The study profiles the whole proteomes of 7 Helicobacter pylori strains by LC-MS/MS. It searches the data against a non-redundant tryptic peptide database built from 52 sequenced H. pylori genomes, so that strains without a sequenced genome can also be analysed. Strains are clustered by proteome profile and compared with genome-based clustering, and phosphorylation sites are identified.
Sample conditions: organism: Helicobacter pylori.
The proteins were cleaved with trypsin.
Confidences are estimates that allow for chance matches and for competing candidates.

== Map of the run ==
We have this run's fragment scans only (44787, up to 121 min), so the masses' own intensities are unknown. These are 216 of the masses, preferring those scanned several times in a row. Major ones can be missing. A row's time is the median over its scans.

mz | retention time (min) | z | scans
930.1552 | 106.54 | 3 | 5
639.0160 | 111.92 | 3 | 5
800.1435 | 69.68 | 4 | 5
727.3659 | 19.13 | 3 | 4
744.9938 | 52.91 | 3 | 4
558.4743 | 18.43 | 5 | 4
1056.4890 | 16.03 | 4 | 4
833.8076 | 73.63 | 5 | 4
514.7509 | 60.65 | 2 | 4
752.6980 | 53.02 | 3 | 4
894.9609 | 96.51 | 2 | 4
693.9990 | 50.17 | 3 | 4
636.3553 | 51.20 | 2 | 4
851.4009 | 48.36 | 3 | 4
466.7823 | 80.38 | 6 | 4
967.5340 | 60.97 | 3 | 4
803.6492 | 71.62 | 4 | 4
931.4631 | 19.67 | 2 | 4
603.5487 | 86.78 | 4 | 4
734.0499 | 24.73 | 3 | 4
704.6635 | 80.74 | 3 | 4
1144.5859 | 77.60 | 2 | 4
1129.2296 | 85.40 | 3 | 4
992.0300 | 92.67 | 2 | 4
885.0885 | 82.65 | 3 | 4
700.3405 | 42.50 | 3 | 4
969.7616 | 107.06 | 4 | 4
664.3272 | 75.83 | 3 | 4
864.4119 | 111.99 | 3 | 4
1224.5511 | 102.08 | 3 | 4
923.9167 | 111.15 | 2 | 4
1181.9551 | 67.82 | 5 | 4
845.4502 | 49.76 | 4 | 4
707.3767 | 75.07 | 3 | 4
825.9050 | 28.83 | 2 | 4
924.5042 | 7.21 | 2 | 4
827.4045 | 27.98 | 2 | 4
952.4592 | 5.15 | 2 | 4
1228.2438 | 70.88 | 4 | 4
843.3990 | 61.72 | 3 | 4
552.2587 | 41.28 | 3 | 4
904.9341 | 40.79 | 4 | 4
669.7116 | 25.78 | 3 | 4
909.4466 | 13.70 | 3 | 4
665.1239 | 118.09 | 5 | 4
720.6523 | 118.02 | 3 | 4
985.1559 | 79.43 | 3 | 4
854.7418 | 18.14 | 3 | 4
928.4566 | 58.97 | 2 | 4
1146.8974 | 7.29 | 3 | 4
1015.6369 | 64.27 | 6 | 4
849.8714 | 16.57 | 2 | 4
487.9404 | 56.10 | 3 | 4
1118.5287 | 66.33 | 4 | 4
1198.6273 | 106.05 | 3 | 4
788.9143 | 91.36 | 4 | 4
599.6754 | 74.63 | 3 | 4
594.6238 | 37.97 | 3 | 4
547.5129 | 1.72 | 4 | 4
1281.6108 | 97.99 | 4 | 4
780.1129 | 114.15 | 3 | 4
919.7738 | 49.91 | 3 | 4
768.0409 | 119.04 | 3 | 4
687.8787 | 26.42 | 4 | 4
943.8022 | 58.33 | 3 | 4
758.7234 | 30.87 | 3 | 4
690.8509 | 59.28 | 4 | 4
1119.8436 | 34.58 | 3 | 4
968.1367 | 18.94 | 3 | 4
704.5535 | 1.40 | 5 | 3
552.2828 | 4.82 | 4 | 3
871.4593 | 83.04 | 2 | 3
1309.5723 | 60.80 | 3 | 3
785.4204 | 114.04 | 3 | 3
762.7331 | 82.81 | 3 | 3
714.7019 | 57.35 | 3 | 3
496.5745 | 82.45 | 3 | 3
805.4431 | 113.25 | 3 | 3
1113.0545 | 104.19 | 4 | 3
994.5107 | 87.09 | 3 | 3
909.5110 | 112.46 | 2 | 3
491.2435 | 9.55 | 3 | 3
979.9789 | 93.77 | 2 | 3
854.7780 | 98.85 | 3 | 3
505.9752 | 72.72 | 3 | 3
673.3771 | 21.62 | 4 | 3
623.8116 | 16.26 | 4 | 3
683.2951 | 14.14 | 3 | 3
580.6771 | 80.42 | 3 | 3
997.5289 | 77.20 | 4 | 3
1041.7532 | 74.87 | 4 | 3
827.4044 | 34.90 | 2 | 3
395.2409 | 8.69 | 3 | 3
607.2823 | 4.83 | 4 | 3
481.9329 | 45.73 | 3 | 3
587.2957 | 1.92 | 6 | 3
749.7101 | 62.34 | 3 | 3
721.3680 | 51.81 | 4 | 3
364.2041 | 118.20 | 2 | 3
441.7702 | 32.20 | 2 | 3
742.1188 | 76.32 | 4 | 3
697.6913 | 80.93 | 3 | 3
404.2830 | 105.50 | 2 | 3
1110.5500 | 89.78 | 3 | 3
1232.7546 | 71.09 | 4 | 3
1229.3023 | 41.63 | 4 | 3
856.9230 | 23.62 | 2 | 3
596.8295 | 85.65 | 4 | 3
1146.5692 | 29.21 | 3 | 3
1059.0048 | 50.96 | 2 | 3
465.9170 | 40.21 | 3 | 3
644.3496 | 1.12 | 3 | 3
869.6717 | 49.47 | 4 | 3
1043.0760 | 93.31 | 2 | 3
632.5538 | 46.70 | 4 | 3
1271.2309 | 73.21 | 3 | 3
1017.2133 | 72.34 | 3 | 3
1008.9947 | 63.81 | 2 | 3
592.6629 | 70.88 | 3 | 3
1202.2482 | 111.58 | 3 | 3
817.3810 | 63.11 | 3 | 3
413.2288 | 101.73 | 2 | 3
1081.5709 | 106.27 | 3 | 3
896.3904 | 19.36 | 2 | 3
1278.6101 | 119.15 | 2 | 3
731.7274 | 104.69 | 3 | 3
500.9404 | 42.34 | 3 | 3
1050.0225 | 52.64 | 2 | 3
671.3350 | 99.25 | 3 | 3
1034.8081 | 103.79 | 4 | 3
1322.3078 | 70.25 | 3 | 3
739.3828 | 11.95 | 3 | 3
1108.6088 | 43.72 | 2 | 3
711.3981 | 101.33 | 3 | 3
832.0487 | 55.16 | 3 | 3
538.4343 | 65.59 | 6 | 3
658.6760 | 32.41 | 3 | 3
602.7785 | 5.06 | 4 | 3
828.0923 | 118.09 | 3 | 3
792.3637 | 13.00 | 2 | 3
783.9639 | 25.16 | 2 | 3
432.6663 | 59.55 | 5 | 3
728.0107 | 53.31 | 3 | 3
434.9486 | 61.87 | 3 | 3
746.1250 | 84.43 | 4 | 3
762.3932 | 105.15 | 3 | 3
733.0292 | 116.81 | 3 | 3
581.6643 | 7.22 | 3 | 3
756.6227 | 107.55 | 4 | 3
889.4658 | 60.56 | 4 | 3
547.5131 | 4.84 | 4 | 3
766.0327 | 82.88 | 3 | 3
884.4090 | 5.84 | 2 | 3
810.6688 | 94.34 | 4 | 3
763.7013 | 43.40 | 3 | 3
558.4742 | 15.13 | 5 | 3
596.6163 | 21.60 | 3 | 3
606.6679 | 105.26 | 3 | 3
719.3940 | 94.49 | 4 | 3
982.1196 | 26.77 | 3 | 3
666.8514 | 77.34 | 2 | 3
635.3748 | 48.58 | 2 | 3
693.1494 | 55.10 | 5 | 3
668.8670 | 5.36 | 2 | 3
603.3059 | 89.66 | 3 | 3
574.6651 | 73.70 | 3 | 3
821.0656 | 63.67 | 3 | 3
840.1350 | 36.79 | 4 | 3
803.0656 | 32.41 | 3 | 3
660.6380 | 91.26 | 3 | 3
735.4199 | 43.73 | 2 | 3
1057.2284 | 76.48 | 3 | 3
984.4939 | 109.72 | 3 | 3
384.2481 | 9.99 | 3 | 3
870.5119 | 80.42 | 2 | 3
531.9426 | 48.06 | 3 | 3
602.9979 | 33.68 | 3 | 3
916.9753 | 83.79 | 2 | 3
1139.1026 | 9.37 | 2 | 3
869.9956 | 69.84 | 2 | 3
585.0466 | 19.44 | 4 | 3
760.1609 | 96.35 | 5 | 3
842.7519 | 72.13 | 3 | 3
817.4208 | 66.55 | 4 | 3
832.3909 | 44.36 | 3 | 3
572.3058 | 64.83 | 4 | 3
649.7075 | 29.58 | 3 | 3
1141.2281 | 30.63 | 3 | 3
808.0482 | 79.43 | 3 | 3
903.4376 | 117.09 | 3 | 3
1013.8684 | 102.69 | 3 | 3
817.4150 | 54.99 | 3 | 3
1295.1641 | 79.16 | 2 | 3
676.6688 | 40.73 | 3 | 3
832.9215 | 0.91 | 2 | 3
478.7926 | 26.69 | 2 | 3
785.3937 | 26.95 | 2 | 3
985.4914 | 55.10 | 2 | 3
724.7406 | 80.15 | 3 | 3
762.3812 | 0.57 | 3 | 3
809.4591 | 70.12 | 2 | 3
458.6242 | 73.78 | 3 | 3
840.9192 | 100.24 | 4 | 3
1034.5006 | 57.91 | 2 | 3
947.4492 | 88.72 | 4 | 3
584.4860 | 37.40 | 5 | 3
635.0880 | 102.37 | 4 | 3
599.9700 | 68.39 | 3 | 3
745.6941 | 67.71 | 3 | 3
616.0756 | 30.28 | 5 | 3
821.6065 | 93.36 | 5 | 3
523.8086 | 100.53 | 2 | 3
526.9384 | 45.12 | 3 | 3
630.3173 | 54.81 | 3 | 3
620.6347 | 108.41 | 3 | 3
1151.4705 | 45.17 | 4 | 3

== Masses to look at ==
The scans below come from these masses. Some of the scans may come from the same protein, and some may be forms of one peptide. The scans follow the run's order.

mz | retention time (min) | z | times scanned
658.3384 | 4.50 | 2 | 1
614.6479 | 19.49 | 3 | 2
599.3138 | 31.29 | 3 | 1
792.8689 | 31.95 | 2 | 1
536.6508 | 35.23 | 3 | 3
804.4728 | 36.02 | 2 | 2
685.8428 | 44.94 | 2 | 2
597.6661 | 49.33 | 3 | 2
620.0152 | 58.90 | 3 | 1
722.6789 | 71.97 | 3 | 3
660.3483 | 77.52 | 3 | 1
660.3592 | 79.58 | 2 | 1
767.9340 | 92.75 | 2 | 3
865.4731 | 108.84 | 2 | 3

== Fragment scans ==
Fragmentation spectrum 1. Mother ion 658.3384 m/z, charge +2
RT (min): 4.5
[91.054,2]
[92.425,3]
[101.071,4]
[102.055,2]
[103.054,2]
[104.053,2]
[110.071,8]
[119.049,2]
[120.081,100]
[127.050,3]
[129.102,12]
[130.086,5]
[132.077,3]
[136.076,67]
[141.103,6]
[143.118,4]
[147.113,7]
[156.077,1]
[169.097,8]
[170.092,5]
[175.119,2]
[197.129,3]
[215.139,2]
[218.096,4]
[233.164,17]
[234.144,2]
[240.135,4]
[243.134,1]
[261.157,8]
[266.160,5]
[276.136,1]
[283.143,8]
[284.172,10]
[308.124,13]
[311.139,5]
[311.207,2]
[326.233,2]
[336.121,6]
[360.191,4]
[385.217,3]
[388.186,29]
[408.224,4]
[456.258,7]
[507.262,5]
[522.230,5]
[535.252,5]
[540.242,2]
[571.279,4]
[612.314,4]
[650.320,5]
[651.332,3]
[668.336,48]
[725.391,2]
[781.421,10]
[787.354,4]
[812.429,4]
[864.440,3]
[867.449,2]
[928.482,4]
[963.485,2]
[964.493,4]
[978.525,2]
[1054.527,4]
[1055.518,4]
Possible identities:
#1 [Gln->pyro-Glu]-QIYFLPDATHK (99%)
Protein: HAD-IA family hydrolase (HGK51_02910, A0ABD7CCS7)
Fragment ions: 147.11 -> y1, 284.17 -> y2, 385.22 -> y3, 456.26 -> y4, 571.28 -> y5, 668.34 -> y6, 781.42 -> y7, 928.48 -> y8, 388.19 -> b3, 535.25 -> b4, 129.10 -> y1-H2O, 130.09 -> y1-NH3, 266.16 -> y2-H2O, 650.32 -> y6-H2O, 197.13 -> a2, 360.19 -> a3, 507.26 -> a4, 233.16 -> int FL-CO, 261.16 -> int FL, 283.14 -> int YF-CO, 311.14 -> int YF, 522.23 -> int PDATH, 101.07 -> immonium Q, 110.07 -> immonium H, 120.08 -> immonium F, 136.08 -> immonium Y

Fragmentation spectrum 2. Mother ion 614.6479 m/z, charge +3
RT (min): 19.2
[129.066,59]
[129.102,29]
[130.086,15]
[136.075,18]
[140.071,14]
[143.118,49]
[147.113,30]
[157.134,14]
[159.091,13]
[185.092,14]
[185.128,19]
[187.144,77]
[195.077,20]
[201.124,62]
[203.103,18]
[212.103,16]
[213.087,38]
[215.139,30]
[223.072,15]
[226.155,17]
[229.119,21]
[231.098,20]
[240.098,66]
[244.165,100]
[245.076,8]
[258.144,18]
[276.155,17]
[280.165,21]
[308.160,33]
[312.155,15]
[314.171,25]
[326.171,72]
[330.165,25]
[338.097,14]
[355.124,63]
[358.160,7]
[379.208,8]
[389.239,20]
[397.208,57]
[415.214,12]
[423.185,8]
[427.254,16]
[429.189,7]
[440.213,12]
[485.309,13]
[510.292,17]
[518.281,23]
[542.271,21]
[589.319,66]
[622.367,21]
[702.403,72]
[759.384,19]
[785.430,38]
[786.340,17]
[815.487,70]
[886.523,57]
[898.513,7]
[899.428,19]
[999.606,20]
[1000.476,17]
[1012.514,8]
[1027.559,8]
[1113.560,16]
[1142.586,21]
Possible identities:
#1 EQDITLDEIYHQIPK (99%)
Protein: HAD-IA family hydrolase (HGK51_02910, A0ABD7CCS7)
Fragment ions: 147.11 -> y1, 244.17 -> y2, 485.31 -> y4, 622.37 -> y5, 785.43 -> y6, 898.51 -> y7, 1027.56 -> y8, 1142.59 -> y9, 129.10 -> y1-H2O, 130.09 -> y1-NH3, 226.16 -> y2-H2O, 240.10 -> b2-H2O, 355.12 -> b3-H2O, 312.16 -> int DIT-H2O, 330.17 -> int DIT, 358.16 -> int LDE, 379.21 -> int HQI, 429.19 -> int YHQ, 542.27 -> int IYHQ, 136.08 -> immonium Y
Probable co-eluting peptide: ETLALIAEIEK, 2+, precursor 615.35. Ions: 231.10 -> b2, 276.16 -> y2, 389.24 -> y3, 518.28 -> y4, 589.32 -> y5, 702.40 -> y6, 815.49 -> y7, 886.52 -> y8, 999.61 -> y9

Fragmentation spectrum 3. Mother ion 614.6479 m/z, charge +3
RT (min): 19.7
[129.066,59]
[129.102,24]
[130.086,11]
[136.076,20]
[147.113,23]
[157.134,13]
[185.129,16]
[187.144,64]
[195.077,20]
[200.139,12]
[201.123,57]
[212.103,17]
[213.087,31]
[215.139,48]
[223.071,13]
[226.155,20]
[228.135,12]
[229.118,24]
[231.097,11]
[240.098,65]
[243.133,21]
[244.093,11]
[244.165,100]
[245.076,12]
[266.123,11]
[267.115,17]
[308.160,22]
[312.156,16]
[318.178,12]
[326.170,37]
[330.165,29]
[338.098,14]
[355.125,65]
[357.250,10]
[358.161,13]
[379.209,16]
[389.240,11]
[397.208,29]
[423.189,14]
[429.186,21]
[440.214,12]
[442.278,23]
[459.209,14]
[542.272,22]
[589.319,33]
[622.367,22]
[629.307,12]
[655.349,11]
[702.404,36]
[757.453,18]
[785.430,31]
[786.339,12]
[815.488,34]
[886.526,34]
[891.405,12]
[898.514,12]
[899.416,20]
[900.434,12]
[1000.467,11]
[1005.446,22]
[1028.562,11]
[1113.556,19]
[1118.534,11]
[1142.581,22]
The same precursor as scan 2. Recurring here: that scan's y1, y2, y5, y6, y7 and y9.
Possible identities:
#1 EQDITLDEIYHQIPK (99%)
Protein: HAD-IA family hydrolase (HGK51_02910, A0ABD7CCS7)
Fragment ions: 147.11 -> y1, 244.17 -> y2, 357.25 -> y3, 622.37 -> y5, 785.43 -> y6, 898.51 -> y7, 1142.58 -> y9, 129.10 -> y1-H2O, 130.09 -> y1-NH3, 226.16 -> y2-H2O, 240.10 -> b2-H2O, 355.13 -> b3-H2O, 312.16 -> int DIT-H2O, 330.17 -> int DIT, 358.16 -> int LDE, 379.21 -> int HQI, 429.19 -> int YHQ, 459.21 -> int TLDE, 542.27 -> int IYHQ, 136.08 -> immonium Y
Probable co-eluting peptide: ETLALIAEIEK, 2+, precursor 615.35. Ions: 231.10 -> b2, 389.24 -> y3, 589.32 -> y5, 702.40 -> y6, 815.49 -> y7, 886.53 -> y8

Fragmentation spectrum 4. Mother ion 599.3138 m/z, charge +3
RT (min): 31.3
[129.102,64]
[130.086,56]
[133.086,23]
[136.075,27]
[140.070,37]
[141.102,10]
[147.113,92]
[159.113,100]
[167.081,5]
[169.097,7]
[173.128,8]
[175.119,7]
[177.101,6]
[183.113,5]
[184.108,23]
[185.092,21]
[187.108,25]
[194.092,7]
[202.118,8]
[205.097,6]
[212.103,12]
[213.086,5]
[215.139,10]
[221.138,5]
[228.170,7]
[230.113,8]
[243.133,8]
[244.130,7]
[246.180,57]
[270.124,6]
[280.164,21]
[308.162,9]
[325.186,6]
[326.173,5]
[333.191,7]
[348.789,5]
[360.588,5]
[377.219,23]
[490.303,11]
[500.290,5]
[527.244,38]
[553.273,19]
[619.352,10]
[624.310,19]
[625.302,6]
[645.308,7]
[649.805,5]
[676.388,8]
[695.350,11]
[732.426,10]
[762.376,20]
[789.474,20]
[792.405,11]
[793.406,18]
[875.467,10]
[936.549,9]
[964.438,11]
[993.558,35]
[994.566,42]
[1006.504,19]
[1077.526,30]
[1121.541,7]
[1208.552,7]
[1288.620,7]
Possible identities:
#1 QTLSDYREAIEIMVK (99%)
Protein: ATP-dependent zinc metalloprotease FtsH (ftsH, P71408)
Fragment ions: 147.11 -> y1, 246.18 -> y2, 377.22 -> y3, 490.30 -> y4, 619.35 -> y5, 732.43 -> y6, 230.11 -> b2, 129.10 -> y1-H2O, 130.09 -> y1-NH3, 228.17 -> y2-H2O, 212.10 -> b2-H2O, 213.09 -> b2-NH3, 325.19 -> b3-H2O, 326.17 -> b3-NH3, 527.24 -> b5-H2O, 1288.62 -> b11-H2O, 645.31 -> b11-NH3^2+, 202.12 -> a2, 136.08 -> immonium Y

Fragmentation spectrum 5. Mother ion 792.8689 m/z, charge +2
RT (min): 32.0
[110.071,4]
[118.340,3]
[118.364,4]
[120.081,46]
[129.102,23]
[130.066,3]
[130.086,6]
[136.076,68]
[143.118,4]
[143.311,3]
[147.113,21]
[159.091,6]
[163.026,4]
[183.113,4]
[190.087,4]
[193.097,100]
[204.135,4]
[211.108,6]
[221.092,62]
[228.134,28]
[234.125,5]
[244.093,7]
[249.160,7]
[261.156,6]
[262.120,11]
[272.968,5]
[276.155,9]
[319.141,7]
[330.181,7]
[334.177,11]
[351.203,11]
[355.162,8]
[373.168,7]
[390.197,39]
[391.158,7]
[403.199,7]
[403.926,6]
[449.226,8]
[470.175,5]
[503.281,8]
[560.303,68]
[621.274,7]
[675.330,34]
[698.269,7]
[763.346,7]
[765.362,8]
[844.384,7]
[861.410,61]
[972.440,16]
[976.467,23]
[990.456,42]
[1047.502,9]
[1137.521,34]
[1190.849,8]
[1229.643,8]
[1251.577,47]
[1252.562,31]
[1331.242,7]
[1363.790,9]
Possible identities:
#1 GYINFEWDGLNEK (99%)
Protein: Basal-body rod modification protein FlgD (flgD, A0ABD7CDH9)
Fragment ions: 147.11 -> y1, 276.16 -> y2, 390.20 -> y3, 503.28 -> y4, 560.30 -> y5, 675.33 -> y6, 861.41 -> y7, 990.46 -> y8, 1137.52 -> y9, 1251.58 -> y10, 221.09 -> b2, 334.18 -> b3, 129.10 -> y1-H2O, 130.09 -> y1-NH3, 373.17 -> y3-NH3, 844.38 -> y7-NH3, 972.44 -> y8-H2O, 193.10 -> a2, 228.13 -> int IN, 234.13 -> int NF-CO, 244.09 -> int NE, 262.12 -> int NF, 120.08 -> immonium F, 136.08 -> immonium Y, 159.09 -> immonium W

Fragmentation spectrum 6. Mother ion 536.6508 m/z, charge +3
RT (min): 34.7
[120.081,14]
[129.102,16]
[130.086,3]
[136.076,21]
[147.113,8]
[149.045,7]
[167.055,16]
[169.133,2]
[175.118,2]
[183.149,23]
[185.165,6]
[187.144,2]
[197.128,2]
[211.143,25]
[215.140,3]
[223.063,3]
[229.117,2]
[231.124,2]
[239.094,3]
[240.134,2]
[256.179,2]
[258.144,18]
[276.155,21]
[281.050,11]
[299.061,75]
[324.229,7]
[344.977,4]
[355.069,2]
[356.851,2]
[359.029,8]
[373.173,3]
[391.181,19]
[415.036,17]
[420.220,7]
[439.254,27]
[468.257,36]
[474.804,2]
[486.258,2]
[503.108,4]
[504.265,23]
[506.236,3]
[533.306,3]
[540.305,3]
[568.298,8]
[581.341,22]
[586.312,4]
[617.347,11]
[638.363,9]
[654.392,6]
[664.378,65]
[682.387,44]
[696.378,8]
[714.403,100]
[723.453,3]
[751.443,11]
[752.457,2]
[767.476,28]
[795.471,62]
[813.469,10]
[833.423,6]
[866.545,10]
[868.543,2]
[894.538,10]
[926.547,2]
Possible identities:
#1 RVPDLTLVPLLDEK (99%)
Protein: ATP-dependent zinc metalloprotease FtsH (ftsH, P71408)
Fragment ions: 147.11 -> y1, 276.16 -> y2, 391.18 -> y3, 504.27 -> y4, 617.35 -> y5, 714.40 -> y6, 813.47 -> y7, 926.55 -> y8, 256.18 -> b2, 468.26 -> b4, 581.34 -> b5, 682.39 -> b6, 795.47 -> b7, 894.54 -> b8, 129.10 -> y1-H2O, 130.09 -> y1-NH3, 258.14 -> y2-H2O, 373.17 -> y3-H2O, 486.26 -> y4-H2O, 120.08 -> b2-NH3^2+, 664.38 -> b6-H2O, 654.39 -> a6, 767.48 -> a7, 866.55 -> a8, 169.13 -> int VP-CO, 183.15 -> int PL-CO, 187.14 -> int LT-CO, 197.13 -> int VP, 211.14 -> int PL, 215.14 -> int LT, 229.12 -> int DL, 324.23 -> int PLL, 439.25 -> int PLLD, 540.31 -> int PDLTL, 568.30 -> int PLLDE
Probable co-eluting peptide: RYEGINSHNLYLYVKHYLSSAR, 5+, precursor 537.48. Ions: 175.12 -> y1, 420.22 -> y4, 506.24 -> b4, 533.31 -> y5, 833.42 -> y7

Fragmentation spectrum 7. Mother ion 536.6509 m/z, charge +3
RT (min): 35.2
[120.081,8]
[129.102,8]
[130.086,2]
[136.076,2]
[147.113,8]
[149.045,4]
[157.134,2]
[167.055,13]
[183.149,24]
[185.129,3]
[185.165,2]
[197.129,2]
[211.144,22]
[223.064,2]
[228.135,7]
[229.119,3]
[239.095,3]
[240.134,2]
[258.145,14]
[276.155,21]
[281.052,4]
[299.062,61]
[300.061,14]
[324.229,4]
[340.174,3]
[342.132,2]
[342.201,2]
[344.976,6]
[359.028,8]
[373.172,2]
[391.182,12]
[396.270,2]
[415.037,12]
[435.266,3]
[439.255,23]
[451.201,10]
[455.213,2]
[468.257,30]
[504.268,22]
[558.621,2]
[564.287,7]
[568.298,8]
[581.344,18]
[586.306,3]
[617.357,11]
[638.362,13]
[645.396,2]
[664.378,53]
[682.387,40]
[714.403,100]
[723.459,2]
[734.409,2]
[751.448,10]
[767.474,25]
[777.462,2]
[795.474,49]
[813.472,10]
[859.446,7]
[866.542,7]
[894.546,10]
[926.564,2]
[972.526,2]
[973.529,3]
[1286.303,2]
The same precursor as scan 6. Shared peaks include scan 6's y1, y2, y3, y4, y5, y6, y7 and y8.
Possible identities:
#1 RVPDLTLVPLLDEK (99%)
Protein: ATP-dependent zinc metalloprotease FtsH (ftsH, P71408)
Fragment ions: 147.11 -> y1, 276.16 -> y2, 391.18 -> y3, 504.27 -> y4, 617.36 -> y5, 714.40 -> y6, 813.47 -> y7, 926.56 -> y8, 468.26 -> b4, 581.34 -> b5, 682.39 -> b6, 795.47 -> b7, 894.55 -> b8, 129.10 -> y1-H2O, 130.09 -> y1-NH3, 258.15 -> y2-H2O, 373.17 -> y3-H2O, 120.08 -> b2-NH3^2+, 664.38 -> b6-H2O, 777.46 -> b7-H2O, 767.47 -> a7, 866.54 -> a8, 183.15 -> int PL-CO, 197.13 -> int VP, 211.14 -> int PL, 229.12 -> int DL, 324.23 -> int PLL, 342.20 -> int LLD, 439.26 -> int PLLD, 568.30 -> int PLLDE

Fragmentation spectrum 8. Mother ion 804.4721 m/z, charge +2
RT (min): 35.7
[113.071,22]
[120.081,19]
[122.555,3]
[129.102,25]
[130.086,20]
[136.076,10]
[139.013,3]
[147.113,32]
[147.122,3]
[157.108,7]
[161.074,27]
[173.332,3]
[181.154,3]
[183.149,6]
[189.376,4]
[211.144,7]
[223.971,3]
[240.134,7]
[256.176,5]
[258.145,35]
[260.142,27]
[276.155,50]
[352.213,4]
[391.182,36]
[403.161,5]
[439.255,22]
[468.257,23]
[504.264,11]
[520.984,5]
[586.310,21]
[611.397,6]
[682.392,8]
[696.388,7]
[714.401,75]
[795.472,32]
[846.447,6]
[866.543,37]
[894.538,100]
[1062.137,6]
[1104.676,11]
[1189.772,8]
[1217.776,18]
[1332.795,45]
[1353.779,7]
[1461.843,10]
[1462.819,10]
The same neutral mass as scan 6, at another charge. Shared peaks include that scan's b6, b7, b8, y1, y2, y3, y4 and y6.
Possible identities:
#1 RVPDLTLVPLLDEK (99%)
Protein: ATP-dependent zinc metalloprotease FtsH (ftsH, P71408)
Fragment ions: 147.11 -> y1, 276.16 -> y2, 391.18 -> y3, 504.26 -> y4, 714.40 -> y6, 256.18 -> b2, 468.26 -> b4, 682.39 -> b6, 795.47 -> b7, 894.54 -> b8, 1104.68 -> b10, 1217.78 -> b11, 1332.80 -> b12, 1461.84 -> b13, 129.10 -> y1-H2O, 130.09 -> y1-NH3, 258.15 -> y2-H2O, 696.39 -> y6-H2O, 439.26 -> b8-NH3^2+, 866.54 -> a8, 1189.77 -> a11, 183.15 -> int PL-CO, 211.14 -> int PL

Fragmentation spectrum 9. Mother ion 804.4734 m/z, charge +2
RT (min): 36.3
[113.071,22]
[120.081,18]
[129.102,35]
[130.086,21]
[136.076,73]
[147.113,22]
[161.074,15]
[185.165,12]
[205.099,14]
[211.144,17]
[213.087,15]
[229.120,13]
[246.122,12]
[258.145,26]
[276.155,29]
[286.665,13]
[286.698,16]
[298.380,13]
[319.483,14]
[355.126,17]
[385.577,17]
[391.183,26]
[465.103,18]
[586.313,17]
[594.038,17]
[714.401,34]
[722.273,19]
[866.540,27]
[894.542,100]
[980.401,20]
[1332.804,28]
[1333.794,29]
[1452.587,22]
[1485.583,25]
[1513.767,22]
Same neutral mass as scan 7, in a different charge state. Shared peaks include that scan's b8, y1, y2, y3 and y6.
Possible identities:
#1 RVPDLTLVPLLDEK (90%)
Protein: ATP-dependent zinc metalloprotease FtsH (ftsH, P71408)
Fragment ions: 147.11 -> y1, 276.16 -> y2, 391.18 -> y3, 714.40 -> y6, 894.54 -> b8, 1332.80 -> b12, 129.10 -> y1-H2O, 130.09 -> y1-NH3, 258.15 -> y2-H2O, 866.54 -> a8

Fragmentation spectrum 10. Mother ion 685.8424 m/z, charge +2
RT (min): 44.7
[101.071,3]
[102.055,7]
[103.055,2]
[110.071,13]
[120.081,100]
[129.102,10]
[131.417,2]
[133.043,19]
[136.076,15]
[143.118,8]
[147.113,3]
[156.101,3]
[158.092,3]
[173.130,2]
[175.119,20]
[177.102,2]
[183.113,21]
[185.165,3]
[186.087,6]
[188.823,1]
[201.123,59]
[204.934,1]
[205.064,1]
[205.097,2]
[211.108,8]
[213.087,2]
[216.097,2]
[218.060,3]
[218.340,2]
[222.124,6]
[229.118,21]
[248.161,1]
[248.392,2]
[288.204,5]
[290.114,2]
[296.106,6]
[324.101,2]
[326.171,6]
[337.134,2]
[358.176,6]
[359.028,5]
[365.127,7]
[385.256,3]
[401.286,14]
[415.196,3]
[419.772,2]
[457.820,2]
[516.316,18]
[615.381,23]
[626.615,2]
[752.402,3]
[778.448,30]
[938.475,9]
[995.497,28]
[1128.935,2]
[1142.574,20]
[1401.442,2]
Possible identities:
#1 EVFGC[Carbamidomethyl]YVDLLR (50%)
#2 EVFGC[Carbamidomethyl]YVDLIR (50%)
Protein: HAD-IA family hydrolase (HGK51_02910, A0ABD7CCS7)
Fragment ions (best match): 175.12 -> y1, 288.20 -> y2, 401.29 -> y3, 516.32 -> y4, 615.38 -> y5, 778.45 -> y6, 938.48 -> y7, 995.50 -> y8, 1142.57 -> y9, 229.12 -> b2, 158.09 -> y1-NH3, 211.11 -> b2-H2O, 358.18 -> b3-H2O, 415.20 -> b4-H2O, 102.06 -> a1, 201.12 -> a2, 177.10 -> int FG-CO, 205.10 -> int FG, 218.06 -> int GC[Carbamidomethyl], 296.11 -> int C[Carbamidomethyl]Y-CO, 324.10 -> int C[Carbamidomethyl]Y, 365.13 -> int FGC[Carbamidomethyl], 120.08 -> immonium F, 133.04 -> immonium C(cam), 136.08 -> immonium Y

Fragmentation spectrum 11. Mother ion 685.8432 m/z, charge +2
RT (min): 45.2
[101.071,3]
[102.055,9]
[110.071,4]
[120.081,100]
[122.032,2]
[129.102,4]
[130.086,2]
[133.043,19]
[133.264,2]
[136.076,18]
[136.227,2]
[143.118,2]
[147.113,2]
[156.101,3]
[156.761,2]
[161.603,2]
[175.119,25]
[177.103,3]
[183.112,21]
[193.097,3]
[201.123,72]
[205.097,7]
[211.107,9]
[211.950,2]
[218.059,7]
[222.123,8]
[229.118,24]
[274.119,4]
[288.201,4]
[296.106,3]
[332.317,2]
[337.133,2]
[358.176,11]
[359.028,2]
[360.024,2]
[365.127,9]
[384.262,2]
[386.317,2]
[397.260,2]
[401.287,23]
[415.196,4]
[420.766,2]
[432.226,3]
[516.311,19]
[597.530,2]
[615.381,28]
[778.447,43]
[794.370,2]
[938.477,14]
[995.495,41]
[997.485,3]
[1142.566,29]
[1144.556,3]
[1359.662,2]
Possible identities:
#1 EVFGC[Carbamidomethyl]YVDLLR (50%)
#2 EVFGC[Carbamidomethyl]YVDLIR (50%)
Protein: HAD-IA family hydrolase (HGK51_02910, A0ABD7CCS7)
Fragment ions (best match): 175.12 -> y1, 288.20 -> y2, 401.29 -> y3, 516.31 -> y4, 615.38 -> y5, 778.45 -> y6, 938.48 -> y7, 995.50 -> y8, 1142.57 -> y9, 229.12 -> b2, 384.26 -> y3-NH3, 211.11 -> b2-H2O, 358.18 -> b3-H2O, 415.20 -> b4-H2O, 102.06 -> a1, 201.12 -> a2, 177.10 -> int FG-CO, 205.10 -> int FG, 218.06 -> int GC[Carbamidomethyl], 365.13 -> int FGC[Carbamidomethyl], 120.08 -> immonium F, 133.04 -> immonium C(cam), 136.08 -> immonium Y

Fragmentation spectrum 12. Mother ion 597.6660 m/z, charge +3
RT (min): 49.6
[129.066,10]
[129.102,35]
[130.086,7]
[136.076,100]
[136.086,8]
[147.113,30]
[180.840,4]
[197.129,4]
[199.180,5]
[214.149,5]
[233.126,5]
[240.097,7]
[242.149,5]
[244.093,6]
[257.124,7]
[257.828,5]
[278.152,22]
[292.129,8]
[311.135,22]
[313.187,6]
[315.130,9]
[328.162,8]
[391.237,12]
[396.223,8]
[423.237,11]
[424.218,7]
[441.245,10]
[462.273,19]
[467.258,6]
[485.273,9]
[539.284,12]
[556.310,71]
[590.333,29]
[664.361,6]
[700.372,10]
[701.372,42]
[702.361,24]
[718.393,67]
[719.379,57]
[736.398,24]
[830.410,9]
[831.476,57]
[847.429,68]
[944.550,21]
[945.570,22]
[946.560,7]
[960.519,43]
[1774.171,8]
Possible identities:
#1 EREIYRIPLDM[Oxidation]VLK (45%)
Protein: Ribosomal RNA small subunit methyltransferase E (rsmE, O25138), if the peptide is right
Fragment ions: 147.11 -> y1, 831.48 -> y7, 944.55 -> y8, 847.43 -> b6, 424.22 -> b6^2+, 960.52 -> b7, 129.10 -> y1-H2O, 130.09 -> y1-NH3, 830.41 -> b6-NH3, 136.08 -> immonium Y

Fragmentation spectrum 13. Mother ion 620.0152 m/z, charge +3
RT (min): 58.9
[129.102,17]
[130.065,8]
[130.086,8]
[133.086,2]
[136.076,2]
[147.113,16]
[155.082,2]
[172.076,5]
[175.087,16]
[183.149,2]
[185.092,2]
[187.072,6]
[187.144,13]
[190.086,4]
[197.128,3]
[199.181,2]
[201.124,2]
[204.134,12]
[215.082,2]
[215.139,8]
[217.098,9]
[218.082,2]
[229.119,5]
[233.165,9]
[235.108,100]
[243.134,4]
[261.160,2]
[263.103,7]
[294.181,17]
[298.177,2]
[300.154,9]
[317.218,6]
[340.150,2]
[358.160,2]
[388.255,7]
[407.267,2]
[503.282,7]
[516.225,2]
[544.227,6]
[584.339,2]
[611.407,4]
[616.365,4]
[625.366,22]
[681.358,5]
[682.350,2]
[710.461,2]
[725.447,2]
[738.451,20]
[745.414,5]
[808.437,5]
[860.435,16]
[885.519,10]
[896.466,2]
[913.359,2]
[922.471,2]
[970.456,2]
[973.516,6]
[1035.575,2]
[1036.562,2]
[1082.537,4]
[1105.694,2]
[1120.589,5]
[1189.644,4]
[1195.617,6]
Possible identities:
#1 KQAPSIIFIDEIDAIGK (99%)
Protein: ATP-dependent zinc metalloprotease FtsH (ftsH, P71408)
Fragment ions: 147.11 -> y1, 204.13 -> y2, 317.22 -> y3, 388.26 -> y4, 503.28 -> y5, 616.37 -> y6, 745.41 -> y7, 860.44 -> y8, 973.52 -> y9, 1120.59 -> y10, 625.37 -> b6, 738.45 -> b7, 885.52 -> b8, 129.10 -> y1-H2O, 130.09 -> y1-NH3, 298.18 -> int PSI, 300.15 -> int IDA, 340.15 -> int IDE-H2O, 358.16 -> int IDE

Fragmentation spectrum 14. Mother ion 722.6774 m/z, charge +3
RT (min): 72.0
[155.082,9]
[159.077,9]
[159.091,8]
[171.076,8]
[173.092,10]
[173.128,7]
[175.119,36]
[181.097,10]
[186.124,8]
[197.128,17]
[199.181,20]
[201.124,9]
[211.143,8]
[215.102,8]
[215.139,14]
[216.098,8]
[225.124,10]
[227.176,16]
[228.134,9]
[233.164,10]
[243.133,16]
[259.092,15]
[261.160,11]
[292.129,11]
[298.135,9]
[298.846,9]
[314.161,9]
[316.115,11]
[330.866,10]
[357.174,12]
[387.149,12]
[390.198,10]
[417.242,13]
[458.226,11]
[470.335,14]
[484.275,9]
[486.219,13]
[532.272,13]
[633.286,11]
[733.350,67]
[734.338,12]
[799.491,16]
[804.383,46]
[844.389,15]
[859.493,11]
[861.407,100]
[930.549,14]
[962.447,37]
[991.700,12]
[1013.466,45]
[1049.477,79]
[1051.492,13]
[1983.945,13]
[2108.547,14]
Possible identities:
#1 AAEDVFLEEISTGASNDLER (99%)
Protein: ATP-dependent zinc metalloprotease FtsH (ftsH, P71408)
Fragment ions: 175.12 -> y1, 417.24 -> y3, 532.27 -> y4, 733.35 -> y6, 804.38 -> y7, 861.41 -> y8, 962.45 -> y9, 1049.48 -> y10, 387.15 -> b4, 486.22 -> b5, 633.29 -> b6, 844.39 -> y8-NH3, 458.23 -> a5, 159.08 -> int TG, 173.13 -> int IS-CO, 201.12 -> int IS, 215.10 -> int DV, 215.14 -> int LE-CO, 216.10 -> int GAS, 225.12 -> int LE-H2O, 233.16 -> int FL-CO, 243.13 -> int LE, 259.09 -> int EE, 261.16 -> int FL, 316.12 -> int AED

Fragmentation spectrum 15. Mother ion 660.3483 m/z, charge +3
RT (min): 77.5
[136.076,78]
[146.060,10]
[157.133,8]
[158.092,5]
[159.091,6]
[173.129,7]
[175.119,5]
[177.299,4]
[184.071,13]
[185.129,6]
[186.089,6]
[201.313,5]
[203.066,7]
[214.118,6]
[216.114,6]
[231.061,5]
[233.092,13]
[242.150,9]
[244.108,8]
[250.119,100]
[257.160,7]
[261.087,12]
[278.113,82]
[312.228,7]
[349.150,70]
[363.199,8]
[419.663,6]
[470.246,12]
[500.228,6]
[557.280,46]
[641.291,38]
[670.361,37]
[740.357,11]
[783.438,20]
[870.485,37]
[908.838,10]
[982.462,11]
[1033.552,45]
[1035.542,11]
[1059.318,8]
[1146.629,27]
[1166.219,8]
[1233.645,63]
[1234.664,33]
Possible identities:
#1 NYALGAGVSLYSLLSHASR (99%)
Protein: Glycosyltransferase family 8 protein (F7218_07190, A0A7K1P2F0)
Fragment ions: 175.12 -> y1, 470.25 -> y4, 557.28 -> y5, 670.36 -> y6, 783.44 -> y7, 870.49 -> y8, 1033.55 -> y9, 1146.63 -> y10, 1233.65 -> y11, 278.11 -> b2, 349.15 -> b3, 158.09 -> y1-NH3, 261.09 -> b2-NH3, 250.12 -> a2, 157.13 -> int AL-CO, 185.13 -> int AL, 186.09 -> int GAG, 242.15 -> int ALG, 136.08 -> immonium Y
Probable co-eluting peptide: GWTVNLGGVLGGQVYDSTR, 3+, precursor 660.34. Ions: 244.11 -> b2, 363.20 -> y3, 641.29 -> y5, 740.36 -> y6, 982.46 -> y9

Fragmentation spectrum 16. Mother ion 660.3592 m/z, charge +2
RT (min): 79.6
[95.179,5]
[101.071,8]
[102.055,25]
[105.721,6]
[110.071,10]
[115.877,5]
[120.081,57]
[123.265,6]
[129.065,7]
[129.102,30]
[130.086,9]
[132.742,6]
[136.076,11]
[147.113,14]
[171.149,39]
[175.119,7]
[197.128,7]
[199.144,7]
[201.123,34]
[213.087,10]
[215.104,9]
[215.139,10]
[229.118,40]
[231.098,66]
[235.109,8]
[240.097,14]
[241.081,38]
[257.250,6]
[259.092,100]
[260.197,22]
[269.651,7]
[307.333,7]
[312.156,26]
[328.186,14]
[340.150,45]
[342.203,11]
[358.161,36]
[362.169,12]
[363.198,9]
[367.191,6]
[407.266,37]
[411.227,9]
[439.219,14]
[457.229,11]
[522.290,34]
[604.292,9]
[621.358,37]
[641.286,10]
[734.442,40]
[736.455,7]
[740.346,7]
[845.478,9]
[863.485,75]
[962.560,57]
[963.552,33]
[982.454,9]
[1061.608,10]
Possible identities:
#1 EEVVEIVDFLK (99%)
Protein: ATP-dependent zinc metalloprotease FtsH (ftsH, P71408)
Fragment ions: 147.11 -> y1, 260.20 -> y2, 407.27 -> y3, 522.29 -> y4, 621.36 -> y5, 734.44 -> y6, 863.49 -> y7, 962.56 -> y8, 259.09 -> b2, 358.16 -> b3, 457.23 -> b4, 129.10 -> y1-H2O, 130.09 -> y1-NH3, 845.48 -> y7-H2O, 241.08 -> b2-H2O, 340.15 -> b3-H2O, 439.22 -> b4-H2O, 102.06 -> a1, 231.10 -> a2, 171.15 -> int VV-CO, 199.14 -> int VV, 201.12 -> int EV-CO, 215.10 -> int VD, 229.12 -> int EV, 328.19 -> int EVV, 342.20 -> int VEI, 362.17 -> int VDF, 120.08 -> immonium F

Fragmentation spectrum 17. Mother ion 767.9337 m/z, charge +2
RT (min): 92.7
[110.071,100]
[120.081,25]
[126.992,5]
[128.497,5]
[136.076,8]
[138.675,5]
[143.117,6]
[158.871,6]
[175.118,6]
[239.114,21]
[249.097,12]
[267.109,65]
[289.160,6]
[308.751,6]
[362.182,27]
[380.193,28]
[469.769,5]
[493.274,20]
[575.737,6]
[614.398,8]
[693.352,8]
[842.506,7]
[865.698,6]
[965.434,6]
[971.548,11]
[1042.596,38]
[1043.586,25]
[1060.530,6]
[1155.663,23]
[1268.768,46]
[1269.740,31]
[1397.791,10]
Possible identities:
#1 HELIAEIDVLLGGR (99%)
Protein: ATP-dependent zinc metalloprotease FtsH (ftsH, P71408)
Fragment ions: 175.12 -> y1, 289.16 -> y3, 614.40 -> y6, 842.51 -> y8, 971.55 -> y9, 1042.60 -> y10, 1155.66 -> y11, 1268.77 -> y12, 1397.79 -> y13, 267.11 -> b2, 380.19 -> b3, 493.27 -> b4, 693.35 -> b6, 249.10 -> b2-H2O, 362.18 -> b3-H2O, 239.11 -> a2, 110.07 -> immonium H

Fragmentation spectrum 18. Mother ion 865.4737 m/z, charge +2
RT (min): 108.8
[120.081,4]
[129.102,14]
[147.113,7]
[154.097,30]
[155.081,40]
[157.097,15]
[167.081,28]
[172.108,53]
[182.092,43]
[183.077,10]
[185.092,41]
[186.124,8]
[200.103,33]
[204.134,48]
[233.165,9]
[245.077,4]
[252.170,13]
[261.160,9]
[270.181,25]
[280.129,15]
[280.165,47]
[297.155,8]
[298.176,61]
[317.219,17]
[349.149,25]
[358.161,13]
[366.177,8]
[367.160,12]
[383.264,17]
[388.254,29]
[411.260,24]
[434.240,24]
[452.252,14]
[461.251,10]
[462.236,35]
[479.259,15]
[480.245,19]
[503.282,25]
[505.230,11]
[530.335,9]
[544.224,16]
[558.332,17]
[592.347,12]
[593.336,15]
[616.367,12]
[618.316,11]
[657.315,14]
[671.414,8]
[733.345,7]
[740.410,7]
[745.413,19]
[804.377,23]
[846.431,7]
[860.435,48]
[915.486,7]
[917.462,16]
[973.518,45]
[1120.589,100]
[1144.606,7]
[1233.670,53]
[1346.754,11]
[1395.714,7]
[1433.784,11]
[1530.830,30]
Against scan 13, the neutral mass is about 128.09 Da lighter. The peaks in common include scan 13's y3, y4, y5, y6, y7, y8, y9 and y10.
Possible identities:
#1 QAPSIIFIDEIDAIGK (99%)
Protein: ATP-dependent zinc metalloprotease FtsH (ftsH, P71408)
Fragment ions: 147.11 -> y1, 204.13 -> y2, 317.22 -> y3, 388.25 -> y4, 503.28 -> y5, 616.37 -> y6, 745.41 -> y7, 860.44 -> y8, 973.52 -> y9, 1120.59 -> y10, 1233.67 -> y11, 1346.75 -> y12, 1433.78 -> y13, 1530.83 -> y14, 200.10 -> b2, 297.16 -> b3, 129.10 -> y1-H2O, 186.12 -> y2-H2O, 182.09 -> b2-H2O, 183.08 -> b2-NH3, 280.13 -> b3-NH3, 366.18 -> b4-H2O, 367.16 -> b4-NH3, 479.26 -> b5-H2O, 480.25 -> b5-NH3, 592.35 -> b6-H2O, 1395.71 -> b13-H2O, 172.11 -> a2, 157.10 -> int PS-CO, 167.08 -> int PS-H2O, 185.09 -> int PS, 233.17 -> int IF-CO, 245.08 -> int DE, 261.16 -> int IF, 280.17 -> int PSI-H2O, 298.18 -> int PSI, 358.16 -> int IDE, 411.26 -> int PSII, 505.23 -> int FIDE, 558.33 -> int PSIIF, 671.41 -> int PSIIFI, 120.08 -> immonium F

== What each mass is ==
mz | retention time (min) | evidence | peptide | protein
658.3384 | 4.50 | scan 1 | [Gln->pyro-Glu]-QIYFLPDATHK | HAD-IA family hydrolase (A0ABD7CCS7)
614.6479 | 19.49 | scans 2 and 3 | EQDITLDEIYHQIPK | HAD-IA family hydrolase (A0ABD7CCS7)
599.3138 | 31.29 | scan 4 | QTLSDYREAIEIMVK | ftsH
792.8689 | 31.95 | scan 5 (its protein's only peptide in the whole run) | GYINFEWDGLNEK | flgD (rests on one peptide)
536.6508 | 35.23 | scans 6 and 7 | RVPDLTLVPLLDEK | ftsH
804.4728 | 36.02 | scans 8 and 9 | RVPDLTLVPLLDEK | ftsH
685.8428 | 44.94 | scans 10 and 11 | EVFGC[Carbamidomethyl]YVDLLR (I or L uncertain) | HAD-IA family hydrolase (A0ABD7CCS7)
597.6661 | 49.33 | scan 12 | EREIYRIPLDM[Oxidation]VLK (only a guess) | rsmE, if the peptide is right
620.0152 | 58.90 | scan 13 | KQAPSIIFIDEIDAIGK | ftsH
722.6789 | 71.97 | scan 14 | AAEDVFLEEISTGASNDLER | ftsH
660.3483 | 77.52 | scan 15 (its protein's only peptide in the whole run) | NYALGAGVSLYSLLSHASR | Glycosyltransferase family 8 protein (A0A7K1P2F0) (rests on one peptide)
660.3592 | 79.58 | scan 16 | EEVVEIVDFLK | ftsH
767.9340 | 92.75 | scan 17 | HELIAEIDVLLGGR | ftsH
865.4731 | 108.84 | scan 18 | QAPSIIFIDEIDAIGK | ftsH

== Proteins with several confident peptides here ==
- Scans 1, 2, 3, 10 and 11: 3 peptides of HAD-IA family hydrolase (HGK51_02910, A0ABD7CCS7). These scans cover residues 67-81, 407-417 and 526-536 of its 592 residues.
- Scans 4, 6, 7, 8, 9, 13, 14, 16, 17 and 18: 7 peptides of ATP-dependent zinc metalloprotease FtsH (ftsH, P71408). These scans cover residues 92-105, 180-190, 260-276, 481-514 and 580-594 of its 632 residues.